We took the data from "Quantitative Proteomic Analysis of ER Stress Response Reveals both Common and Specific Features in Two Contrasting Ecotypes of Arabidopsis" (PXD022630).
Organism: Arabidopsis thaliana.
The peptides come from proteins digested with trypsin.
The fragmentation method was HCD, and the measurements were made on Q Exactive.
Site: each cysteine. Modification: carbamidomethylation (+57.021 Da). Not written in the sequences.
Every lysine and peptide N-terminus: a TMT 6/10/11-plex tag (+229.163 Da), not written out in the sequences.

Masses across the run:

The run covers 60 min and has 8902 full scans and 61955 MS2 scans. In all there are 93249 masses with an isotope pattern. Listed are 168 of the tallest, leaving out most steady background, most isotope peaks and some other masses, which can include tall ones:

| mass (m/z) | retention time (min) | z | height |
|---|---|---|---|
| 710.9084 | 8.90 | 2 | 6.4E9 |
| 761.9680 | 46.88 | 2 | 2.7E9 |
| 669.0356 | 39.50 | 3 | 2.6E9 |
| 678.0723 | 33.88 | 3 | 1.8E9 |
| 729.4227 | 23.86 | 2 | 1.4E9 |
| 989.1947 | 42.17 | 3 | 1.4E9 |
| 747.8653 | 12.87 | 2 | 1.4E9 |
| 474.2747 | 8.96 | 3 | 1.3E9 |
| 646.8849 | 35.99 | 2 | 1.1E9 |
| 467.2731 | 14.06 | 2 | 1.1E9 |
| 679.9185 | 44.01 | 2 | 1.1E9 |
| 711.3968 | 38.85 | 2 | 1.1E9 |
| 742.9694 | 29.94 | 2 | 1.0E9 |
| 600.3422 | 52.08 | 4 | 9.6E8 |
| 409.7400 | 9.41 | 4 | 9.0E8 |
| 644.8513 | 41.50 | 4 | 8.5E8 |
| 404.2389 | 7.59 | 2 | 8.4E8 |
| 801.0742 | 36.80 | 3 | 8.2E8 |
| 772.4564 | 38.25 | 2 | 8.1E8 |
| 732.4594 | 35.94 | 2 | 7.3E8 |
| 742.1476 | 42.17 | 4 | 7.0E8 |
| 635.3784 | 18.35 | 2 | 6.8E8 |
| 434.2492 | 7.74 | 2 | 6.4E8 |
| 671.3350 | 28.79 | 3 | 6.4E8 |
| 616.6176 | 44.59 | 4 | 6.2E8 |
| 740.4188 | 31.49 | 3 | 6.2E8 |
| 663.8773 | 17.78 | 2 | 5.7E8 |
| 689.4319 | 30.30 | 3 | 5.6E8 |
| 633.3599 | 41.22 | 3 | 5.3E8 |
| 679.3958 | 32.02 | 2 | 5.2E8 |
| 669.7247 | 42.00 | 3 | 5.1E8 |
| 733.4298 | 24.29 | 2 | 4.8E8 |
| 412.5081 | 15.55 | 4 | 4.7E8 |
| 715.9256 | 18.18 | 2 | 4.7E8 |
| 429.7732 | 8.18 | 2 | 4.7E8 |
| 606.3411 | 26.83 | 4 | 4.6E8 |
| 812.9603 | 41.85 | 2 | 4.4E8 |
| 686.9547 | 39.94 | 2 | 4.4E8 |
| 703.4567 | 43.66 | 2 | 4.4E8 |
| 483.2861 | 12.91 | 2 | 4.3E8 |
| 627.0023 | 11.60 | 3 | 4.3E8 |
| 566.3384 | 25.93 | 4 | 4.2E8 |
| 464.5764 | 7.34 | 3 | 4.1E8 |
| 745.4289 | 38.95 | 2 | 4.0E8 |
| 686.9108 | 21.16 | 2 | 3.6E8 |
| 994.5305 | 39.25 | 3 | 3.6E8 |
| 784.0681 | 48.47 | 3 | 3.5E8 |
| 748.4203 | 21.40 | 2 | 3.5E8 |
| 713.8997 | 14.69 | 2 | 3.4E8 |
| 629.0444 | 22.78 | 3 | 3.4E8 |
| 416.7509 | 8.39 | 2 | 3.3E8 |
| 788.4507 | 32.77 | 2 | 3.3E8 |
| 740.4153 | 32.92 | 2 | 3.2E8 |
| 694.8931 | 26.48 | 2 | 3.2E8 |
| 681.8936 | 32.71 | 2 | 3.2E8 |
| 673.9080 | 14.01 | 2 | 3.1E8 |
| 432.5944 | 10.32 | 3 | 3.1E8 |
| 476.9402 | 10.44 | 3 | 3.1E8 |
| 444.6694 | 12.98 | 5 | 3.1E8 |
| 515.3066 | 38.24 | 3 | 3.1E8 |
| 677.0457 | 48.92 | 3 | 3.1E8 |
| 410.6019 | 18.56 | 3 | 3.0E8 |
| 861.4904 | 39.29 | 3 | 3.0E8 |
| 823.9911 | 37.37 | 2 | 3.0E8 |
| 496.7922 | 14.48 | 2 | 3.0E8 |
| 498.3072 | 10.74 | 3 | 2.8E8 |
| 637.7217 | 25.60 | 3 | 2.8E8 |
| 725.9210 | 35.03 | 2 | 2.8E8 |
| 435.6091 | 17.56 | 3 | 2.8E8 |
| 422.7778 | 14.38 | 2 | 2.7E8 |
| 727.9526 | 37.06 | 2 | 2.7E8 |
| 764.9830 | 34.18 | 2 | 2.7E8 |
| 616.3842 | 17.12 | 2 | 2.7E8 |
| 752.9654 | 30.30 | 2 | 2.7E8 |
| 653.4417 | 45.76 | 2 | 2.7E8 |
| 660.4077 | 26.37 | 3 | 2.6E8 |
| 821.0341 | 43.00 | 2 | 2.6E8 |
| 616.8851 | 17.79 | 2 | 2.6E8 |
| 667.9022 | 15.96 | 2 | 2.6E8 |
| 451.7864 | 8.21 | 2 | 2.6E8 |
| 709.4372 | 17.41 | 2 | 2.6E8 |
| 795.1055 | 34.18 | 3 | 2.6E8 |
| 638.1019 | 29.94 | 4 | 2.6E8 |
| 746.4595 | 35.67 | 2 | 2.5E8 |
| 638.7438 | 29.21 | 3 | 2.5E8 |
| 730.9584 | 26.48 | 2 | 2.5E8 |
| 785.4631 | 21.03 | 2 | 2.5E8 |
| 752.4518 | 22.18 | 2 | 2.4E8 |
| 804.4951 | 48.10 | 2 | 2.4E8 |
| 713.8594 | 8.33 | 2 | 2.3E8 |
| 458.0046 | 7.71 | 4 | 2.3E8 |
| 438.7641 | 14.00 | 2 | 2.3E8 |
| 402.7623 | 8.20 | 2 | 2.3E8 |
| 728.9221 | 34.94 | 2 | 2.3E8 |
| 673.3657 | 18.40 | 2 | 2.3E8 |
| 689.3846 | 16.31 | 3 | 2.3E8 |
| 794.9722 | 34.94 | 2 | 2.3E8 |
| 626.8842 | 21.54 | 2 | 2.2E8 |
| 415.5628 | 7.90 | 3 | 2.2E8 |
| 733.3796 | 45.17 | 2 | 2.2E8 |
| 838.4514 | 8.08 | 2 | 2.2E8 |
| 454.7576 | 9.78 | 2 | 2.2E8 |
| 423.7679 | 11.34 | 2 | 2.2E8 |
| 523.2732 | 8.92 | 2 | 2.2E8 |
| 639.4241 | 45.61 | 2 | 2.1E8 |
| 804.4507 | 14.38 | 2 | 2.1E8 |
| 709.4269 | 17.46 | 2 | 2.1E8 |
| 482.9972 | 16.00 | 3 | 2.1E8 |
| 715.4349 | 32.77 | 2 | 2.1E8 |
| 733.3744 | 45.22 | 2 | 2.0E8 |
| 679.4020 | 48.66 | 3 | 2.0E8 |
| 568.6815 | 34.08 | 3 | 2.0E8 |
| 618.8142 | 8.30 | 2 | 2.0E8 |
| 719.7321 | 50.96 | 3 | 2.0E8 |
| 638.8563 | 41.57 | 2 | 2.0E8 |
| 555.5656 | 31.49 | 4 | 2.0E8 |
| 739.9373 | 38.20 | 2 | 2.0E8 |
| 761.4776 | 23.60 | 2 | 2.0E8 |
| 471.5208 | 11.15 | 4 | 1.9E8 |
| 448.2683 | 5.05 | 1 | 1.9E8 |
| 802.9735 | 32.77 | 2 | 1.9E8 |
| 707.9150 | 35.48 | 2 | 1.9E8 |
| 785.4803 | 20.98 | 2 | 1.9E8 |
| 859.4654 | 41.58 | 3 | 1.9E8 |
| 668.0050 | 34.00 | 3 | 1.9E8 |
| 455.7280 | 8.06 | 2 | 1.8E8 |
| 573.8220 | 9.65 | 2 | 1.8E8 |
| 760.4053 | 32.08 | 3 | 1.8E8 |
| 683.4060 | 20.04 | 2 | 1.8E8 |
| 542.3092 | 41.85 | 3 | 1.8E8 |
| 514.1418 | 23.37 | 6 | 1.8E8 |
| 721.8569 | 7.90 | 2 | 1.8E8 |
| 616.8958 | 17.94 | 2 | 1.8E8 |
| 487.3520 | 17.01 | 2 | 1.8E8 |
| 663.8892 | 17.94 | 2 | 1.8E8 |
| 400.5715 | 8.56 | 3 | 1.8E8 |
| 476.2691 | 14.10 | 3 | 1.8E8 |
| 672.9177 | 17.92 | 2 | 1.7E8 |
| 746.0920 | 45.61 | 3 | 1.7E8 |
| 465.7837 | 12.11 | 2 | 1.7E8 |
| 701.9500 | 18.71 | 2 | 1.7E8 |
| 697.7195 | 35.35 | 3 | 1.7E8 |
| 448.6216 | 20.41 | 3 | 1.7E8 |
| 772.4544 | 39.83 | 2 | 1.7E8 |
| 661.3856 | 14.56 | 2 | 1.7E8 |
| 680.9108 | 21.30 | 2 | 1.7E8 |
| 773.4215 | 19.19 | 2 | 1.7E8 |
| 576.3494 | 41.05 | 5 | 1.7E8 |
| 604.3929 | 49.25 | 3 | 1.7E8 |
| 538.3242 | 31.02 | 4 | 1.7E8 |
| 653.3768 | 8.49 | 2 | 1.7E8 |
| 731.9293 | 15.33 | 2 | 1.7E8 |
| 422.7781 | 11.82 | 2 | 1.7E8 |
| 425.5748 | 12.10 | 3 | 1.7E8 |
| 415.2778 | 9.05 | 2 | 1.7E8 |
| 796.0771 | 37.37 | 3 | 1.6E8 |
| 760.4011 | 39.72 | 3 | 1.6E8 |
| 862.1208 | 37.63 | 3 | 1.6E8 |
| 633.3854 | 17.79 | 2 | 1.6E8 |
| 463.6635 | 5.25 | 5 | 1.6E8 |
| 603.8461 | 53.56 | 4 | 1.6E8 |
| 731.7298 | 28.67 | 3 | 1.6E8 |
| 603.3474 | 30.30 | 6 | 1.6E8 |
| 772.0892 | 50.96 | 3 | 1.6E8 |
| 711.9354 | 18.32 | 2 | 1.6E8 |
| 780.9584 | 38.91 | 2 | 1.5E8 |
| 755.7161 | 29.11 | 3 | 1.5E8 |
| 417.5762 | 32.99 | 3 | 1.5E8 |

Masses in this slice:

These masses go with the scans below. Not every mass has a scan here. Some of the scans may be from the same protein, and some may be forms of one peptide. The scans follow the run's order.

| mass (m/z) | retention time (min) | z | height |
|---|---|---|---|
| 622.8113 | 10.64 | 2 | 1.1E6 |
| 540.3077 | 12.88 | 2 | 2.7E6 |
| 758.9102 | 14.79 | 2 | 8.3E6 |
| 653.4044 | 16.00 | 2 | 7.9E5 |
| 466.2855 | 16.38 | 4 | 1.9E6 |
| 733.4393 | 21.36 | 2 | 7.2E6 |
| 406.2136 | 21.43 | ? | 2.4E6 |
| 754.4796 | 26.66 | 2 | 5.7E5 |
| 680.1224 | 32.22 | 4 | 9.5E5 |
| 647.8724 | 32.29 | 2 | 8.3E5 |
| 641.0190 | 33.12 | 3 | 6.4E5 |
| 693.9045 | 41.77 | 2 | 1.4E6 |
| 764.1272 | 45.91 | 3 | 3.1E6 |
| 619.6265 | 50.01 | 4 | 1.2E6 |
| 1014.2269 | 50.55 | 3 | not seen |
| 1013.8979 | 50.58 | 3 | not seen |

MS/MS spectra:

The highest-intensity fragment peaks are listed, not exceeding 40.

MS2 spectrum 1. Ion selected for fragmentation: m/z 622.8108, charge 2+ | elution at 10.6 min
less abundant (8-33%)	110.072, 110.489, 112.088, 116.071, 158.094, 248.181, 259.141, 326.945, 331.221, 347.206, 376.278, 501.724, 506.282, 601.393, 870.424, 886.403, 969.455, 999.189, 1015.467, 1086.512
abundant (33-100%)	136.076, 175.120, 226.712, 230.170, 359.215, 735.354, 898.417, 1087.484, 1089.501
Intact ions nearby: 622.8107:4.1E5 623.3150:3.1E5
Peak assignments: [(175.12, "y1"), (347.21, "y3"), (886.40, "y7"), (359.22, "b1"), (506.28, "b2"), (735.35, "b4"), (898.42, "b5"), (969.46, "b6"), (158.09, "y1-NH3"), (259.14, "y2-NH3"), (331.22, "a1"), (870.42, "a5"), (112.09, "Imm-R-NH3"), (136.08, "Imm-Y"), (230.17, "tag ion")]
What it could be:
* EFDNYATR (90%)

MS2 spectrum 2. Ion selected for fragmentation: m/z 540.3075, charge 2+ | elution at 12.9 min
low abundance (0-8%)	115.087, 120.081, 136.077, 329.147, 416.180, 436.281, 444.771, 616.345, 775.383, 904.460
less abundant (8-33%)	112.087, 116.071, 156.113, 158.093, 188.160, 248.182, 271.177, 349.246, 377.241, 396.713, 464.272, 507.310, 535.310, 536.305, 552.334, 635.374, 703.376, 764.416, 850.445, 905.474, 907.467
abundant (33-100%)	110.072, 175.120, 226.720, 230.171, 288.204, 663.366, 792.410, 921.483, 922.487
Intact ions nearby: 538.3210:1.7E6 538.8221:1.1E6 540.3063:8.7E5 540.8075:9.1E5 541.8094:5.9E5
Peak assignments: [(175.12, "y1"), (288.20, "y2"), (616.35, "y5"), (703.38, "y6"), (377.24, "b1"), (464.27, "b2"), (535.31, "b3"), (663.37, "b4"), (792.41, "b5"), (158.09, "y1-NH3"), (271.18, "y2-NH3"), (775.38, "b5-NH3"), (349.25, "a1"), (436.28, "a2"), (507.31, "a3"), (635.37, "a4"), (764.42, "a5"), (329.15, "internal AQE"), (416.18, "internal SAQE"), (112.09, "Imm-R-NH3"), (120.08, "Imm-F"), (230.17, "tag ion"), (536.31, "b3 iso1")]
What it could be:
* FSAQEIR (90%)

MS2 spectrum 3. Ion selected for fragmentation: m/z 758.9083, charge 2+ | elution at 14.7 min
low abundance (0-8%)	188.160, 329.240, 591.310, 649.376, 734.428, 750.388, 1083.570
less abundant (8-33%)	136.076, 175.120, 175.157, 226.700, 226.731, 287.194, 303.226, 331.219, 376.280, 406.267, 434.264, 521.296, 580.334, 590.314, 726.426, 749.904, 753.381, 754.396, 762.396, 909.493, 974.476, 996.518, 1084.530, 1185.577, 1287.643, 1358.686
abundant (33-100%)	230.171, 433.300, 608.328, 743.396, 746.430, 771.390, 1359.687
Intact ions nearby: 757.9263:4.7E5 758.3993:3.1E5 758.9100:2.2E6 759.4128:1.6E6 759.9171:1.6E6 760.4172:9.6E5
Peak assignments: [(376.28, "y1"), (433.30, "y2"), (649.38, "y4"), (746.43, "y5"), (909.49, "y6"), (1083.57, "y8"), (287.19, "b1"), (434.26, "b2"), (521.30, "b3"), (608.33, "b4"), (771.39, "b5"), (1084.53, "b8"), (590.31, "b4-H2O"), (753.38, "b5-H2O"), (406.27, "a2"), (580.33, "a4"), (743.40, "a5"), (749.90, "p-H2O^2+"), (136.08, "Imm-Y"), (230.17, "tag ion"), (591.31, "b4-H2O iso1"), (754.40, "b5-H2O iso1")]
What it could be:
* GFSSYPSEGK (90%)

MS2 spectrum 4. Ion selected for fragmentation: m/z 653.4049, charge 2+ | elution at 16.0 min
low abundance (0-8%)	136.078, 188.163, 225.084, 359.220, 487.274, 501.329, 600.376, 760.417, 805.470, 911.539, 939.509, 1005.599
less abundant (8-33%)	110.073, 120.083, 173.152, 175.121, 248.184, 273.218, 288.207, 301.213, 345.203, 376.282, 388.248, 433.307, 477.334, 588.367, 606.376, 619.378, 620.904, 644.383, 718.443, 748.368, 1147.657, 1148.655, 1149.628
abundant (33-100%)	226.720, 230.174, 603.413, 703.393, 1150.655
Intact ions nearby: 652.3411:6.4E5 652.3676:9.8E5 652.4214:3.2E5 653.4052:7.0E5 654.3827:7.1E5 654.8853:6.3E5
Peak assignments: [(376.28, "y1"), (433.31, "y2"), (603.41, "y4"), (718.44, "y5"), (805.47, "y6"), (1005.60, "y8"), (301.21, "b1"), (388.25, "b2"), (501.33, "b3"), (588.37, "b4"), (703.39, "b5"), (760.42, "b6"), (273.22, "a1"), (230.17, "tag ion")]
What it could be:
* ASLSN[+0.9840]GIGK (99%)

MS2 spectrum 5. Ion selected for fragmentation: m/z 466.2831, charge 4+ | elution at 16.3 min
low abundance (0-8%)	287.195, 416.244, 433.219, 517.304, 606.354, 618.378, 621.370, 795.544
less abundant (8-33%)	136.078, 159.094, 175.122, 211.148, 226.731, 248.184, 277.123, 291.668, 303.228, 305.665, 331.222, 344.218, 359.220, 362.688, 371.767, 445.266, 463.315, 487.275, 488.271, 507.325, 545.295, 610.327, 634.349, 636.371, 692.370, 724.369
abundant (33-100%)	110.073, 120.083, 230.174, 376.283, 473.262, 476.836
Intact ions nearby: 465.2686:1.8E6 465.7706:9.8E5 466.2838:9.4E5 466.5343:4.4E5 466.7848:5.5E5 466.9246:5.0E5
Peak assignments: [(175.12, "y1"), (371.77, "y4^2+"), (476.84, "y6^2+"), (344.22, "b1"), (473.26, "b2"), (610.33, "b3"), (305.67, "b3^2+"), (724.37, "b4"), (362.69, "b4^2+"), (445.27, "a2"), (621.37, "p^3+"), (211.15, "internal PL"), (110.07, "Imm-H"), (159.09, "Imm-W"), (230.17, "tag ion")]
What it could be:
* NEHNWPLIKPR (99%)

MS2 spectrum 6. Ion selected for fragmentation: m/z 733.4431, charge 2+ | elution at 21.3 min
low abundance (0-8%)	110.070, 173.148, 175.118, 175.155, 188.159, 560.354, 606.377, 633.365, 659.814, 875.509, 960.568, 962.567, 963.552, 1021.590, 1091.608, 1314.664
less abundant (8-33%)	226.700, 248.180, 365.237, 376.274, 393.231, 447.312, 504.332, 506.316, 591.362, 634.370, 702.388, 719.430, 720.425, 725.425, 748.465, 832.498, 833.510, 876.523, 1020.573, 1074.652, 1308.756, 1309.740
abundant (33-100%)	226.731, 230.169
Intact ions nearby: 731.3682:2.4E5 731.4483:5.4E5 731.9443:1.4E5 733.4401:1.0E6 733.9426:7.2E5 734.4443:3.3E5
Peak assignments: [(376.27, "y1"), (447.31, "y2"), (504.33, "y3"), (591.36, "y4"), (719.43, "y5"), (832.50, "y6"), (960.57, "y7"), (393.23, "b1"), (506.32, "b2"), (634.37, "b3"), (875.51, "b5"), (962.57, "b6"), (702.39, "y5-NH3"), (365.24, "a1"), (606.38, "a3"), (230.17, "tag ion"), (720.43, "y5 iso1")]
What it could be:
* YLQLQSGAK (90%)

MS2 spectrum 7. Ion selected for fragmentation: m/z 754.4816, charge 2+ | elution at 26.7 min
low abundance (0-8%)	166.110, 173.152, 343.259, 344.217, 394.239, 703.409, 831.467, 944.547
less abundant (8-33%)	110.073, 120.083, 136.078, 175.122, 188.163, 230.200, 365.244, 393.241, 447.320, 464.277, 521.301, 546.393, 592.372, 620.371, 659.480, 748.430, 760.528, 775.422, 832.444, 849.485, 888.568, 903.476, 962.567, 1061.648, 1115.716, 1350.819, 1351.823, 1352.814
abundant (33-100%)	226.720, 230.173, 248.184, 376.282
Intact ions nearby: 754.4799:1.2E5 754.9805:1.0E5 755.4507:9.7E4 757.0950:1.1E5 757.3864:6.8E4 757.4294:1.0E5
Peak assignments: [(376.28, "y1"), (447.32, "y2"), (546.39, "y3"), (659.48, "y4"), (760.53, "y5"), (1115.72, "y9"), (393.24, "b1"), (464.28, "b2"), (521.30, "b3"), (620.37, "b4"), (748.43, "b5"), (849.49, "b6"), (962.57, "b7"), (1061.65, "b8"), (831.47, "b6-H2O"), (832.44, "b6-NH3"), (944.55, "b7-H2O"), (365.24, "a1"), (592.37, "a4"), (136.08, "Imm-Y"), (230.17, "tag ion"), (394.24, "b1 iso1")]
What it could be:
* YAGVQTLVAK (99%)

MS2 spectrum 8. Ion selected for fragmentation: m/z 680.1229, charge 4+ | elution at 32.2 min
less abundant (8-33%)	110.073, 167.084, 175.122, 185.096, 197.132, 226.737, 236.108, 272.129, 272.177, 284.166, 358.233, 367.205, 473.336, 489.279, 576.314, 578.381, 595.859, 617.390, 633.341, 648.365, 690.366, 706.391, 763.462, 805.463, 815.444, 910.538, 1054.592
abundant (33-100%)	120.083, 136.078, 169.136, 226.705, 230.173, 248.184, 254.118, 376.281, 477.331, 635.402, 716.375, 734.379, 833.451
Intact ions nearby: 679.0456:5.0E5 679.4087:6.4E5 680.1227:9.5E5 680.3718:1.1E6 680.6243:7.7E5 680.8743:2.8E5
Peak assignments: [(376.28, "y1"), (477.33, "y2"), (578.38, "y3"), (635.40, "y4"), (763.46, "y5"), (910.54, "y6"), (1054.59, "y8"), (358.23, "b1"), (489.28, "b2"), (576.31, "b3"), (633.34, "b4"), (734.38, "b5"), (833.45, "b6"), (617.39, "y4-H2O"), (716.38, "b5-H2O"), (815.44, "b6-H2O"), (706.39, "a5"), (805.46, "a6"), (167.08, "internal PS-H2O"), (169.14, "internal VP-CO"), (185.10, "internal PS"), (197.13, "internal VP"), (254.12, "internal PSS-H2O"), (272.13, "internal PSS"), (284.17, "internal VPS"), (120.08, "Imm-F"), (136.08, "Imm-Y"), (230.17, "tag ion")]
What it could be:
* QMSGTVPSSIPVSYGSFQGTTK (99%)

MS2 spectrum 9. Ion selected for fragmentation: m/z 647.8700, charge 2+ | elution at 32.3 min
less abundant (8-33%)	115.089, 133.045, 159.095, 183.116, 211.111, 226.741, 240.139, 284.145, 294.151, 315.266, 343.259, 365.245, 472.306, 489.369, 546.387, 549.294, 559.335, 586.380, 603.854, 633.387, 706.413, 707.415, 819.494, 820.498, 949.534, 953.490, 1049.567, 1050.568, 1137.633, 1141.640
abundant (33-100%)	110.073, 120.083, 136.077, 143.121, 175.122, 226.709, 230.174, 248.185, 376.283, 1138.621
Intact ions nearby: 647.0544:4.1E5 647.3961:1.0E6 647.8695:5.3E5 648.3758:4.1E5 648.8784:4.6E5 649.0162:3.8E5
Peak assignments: [(175.12, "y1"), (343.26, "b1"), (472.31, "b2"), (559.34, "b3"), (706.41, "b4"), (819.49, "b5"), (1049.57, "b7"), (315.27, "a1"), (120.08, "Imm-F"), (230.17, "tag ion"), (1050.57, "b7 iso1")]
What it could be:
* LESFLETAR (99%)

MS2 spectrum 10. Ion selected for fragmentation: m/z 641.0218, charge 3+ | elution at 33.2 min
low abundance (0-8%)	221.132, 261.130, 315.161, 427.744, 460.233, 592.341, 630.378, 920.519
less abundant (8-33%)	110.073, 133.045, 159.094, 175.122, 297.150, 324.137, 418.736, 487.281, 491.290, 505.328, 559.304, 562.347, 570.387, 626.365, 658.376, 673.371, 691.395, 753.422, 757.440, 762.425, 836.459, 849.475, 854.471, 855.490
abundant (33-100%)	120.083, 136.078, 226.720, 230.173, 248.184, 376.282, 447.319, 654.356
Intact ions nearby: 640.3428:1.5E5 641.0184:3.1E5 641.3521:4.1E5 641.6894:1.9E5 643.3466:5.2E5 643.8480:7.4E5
Peak assignments: [(376.28, "y1"), (447.32, "y2"), (562.35, "y3"), (691.40, "y4"), (762.43, "y5"), (849.48, "y6"), (920.52, "y7"), (491.29, "b3"), (654.36, "b4"), (753.42, "b5"), (854.47, "b6"), (673.37, "y4-H2O"), (836.46, "b6-H2O"), (626.37, "a4"), (120.08, "Imm-F"), (136.08, "Imm-Y"), (230.17, "tag ion")]
What it could be:
* GFGYVTFASAEDAK (99%)

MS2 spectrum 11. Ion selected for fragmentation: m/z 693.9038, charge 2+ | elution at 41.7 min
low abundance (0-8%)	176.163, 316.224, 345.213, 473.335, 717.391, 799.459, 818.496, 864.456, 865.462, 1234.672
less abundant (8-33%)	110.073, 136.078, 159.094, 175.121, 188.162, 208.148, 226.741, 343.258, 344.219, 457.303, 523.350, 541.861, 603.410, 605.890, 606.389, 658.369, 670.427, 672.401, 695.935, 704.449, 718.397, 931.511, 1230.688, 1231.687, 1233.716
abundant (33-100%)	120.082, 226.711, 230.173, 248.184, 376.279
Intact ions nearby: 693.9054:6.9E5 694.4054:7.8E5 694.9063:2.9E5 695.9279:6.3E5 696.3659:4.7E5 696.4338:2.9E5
Peak assignments: [(376.28, "y1"), (523.35, "y2"), (670.43, "y3"), (799.46, "y4"), (344.22, "b1"), (457.30, "b2"), (717.39, "b4"), (864.46, "b5"), (316.22, "a1"), (120.08, "Imm-F"), (230.17, "tag ion")]
What it could be:
* NLMEFFK (99%)

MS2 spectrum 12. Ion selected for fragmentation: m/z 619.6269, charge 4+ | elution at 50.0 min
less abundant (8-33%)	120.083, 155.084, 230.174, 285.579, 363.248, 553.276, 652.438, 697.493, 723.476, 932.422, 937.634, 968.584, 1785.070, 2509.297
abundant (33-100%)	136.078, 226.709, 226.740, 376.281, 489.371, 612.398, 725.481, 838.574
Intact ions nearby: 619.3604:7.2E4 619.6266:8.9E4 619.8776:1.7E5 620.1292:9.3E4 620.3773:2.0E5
Peak assignments: [(376.28, "y1"), (489.37, "y2"), (652.44, "y3"), (723.48, "y4"), (968.58, "y7"), (612.40, "b4"), (725.48, "b5"), (838.57, "b6"), (937.63, "b7"), (697.49, "a5"), (155.08, "internal PG"), (136.08, "Imm-Y"), (230.17, "tag ion")]
What it could be:
* TPIAIIVPGLTSDSSAAYIK (90%)

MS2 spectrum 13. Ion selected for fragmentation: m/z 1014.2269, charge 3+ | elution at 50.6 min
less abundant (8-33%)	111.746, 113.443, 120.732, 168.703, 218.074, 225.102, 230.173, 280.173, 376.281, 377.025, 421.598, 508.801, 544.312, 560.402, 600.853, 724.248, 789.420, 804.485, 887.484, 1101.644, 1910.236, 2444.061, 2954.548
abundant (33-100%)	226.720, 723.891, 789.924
Peak assignments: [(376.28, "y1"), (560.40, "y3"), (804.49, "y5"), (1101.64, "y8"), (544.31, "b3"), (508.80, "b5^2+"), (600.85, "b7^2+"), (723.89, "b9^2+"), (789.42, "b10^2+"), (887.48, "b12-H2O^2+"), (230.17, "tag ion"), (789.92, "b10^2+ iso1")]
What it could be:
* AQDKDALMDMLTFPTVEDAIK as its M+1 isotope (90%)

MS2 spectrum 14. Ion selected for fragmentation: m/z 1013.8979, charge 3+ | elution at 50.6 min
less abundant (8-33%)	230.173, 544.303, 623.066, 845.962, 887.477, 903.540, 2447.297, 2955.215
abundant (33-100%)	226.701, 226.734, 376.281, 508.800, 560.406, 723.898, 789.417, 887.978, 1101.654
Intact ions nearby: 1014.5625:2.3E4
Peak assignments: [(376.28, "y1"), (560.41, "y3"), (903.54, "y6"), (1101.65, "y8"), (544.30, "b3"), (508.80, "b5^2+"), (723.90, "b9^2+"), (789.42, "b10^2+"), (845.96, "b11^2+"), (887.48, "b12-H2O^2+"), (887.98, "b12-NH3^2+"), (230.17, "tag ion")]
What it could be:
* AQDKDALMDMLTFPTVEDAIK (90%)

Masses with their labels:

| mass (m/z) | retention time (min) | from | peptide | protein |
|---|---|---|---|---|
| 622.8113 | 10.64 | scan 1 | EFDNYATR | Serine aminopeptidase S33 domain-containing protein (A0A178UKR1) |
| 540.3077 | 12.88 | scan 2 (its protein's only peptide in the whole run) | FSAQEIR | Zinc metalloproteinase aureolysin (Q9LYC9) (rests on one peptide) |
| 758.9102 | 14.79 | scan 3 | GFSSYPSEGK | hypothetical protein (A0A7G2EB68) |
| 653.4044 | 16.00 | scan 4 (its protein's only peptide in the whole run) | ASLSN[+0.9840]GIGK | IQD29 (rests on one peptide) |
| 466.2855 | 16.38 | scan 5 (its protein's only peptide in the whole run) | NEHNWPLIKPR | PU1 (rests on one peptide) |
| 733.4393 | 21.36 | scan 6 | YLQLQSGAK | hypothetical protein (A0A7G2EB68) |
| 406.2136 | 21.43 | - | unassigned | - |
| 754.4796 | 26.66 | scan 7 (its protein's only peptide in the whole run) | YAGVQTLVAK | At4g11050 (or a close relative) (rests on one peptide) |
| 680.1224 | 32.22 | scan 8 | QMSGTVPSSIPVSYGSFQGTTK | hypothetical protein (A0A7G2EB68) |
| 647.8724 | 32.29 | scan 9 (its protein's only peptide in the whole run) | LESFLETAR | AUG7 (rests on one peptide) |
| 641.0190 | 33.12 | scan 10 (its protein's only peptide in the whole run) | GFGYVTFASAEDAK | hypothetical protein (A0A7G2F3V0) (rests on one peptide) |
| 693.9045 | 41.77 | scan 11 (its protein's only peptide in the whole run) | NLMEFFK | ALA3 (rests on one peptide) |
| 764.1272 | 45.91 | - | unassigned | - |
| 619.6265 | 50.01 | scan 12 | TPIAIIVPGLTSDSSAAYIK | Serine aminopeptidase S33 domain-containing protein (A0A178UKR1) |
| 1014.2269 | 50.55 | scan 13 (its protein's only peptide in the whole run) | AQDKDALMDMLTFPTVEDAIK as its M+1 isotope | CM1 (rests on one peptide) |
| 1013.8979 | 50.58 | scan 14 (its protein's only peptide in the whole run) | AQDKDALMDMLTFPTVEDAIK | CM1 (rests on one peptide) |

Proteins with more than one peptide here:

- Scans 1 and 12: 2 peptides of Serine aminopeptidase S33 domain-containing protein (AXX17_At5g48790, A0A178UKR1). These scans cover residues 148-167 and 312-319 of its 537 residues.
- Scans 3, 6 and 8: 3 peptides of hypothetical protein (AT9943_LOCUS7709, A0A7G2EB68). These scans cover residues 105-136 and 158-166 of its 724 residues.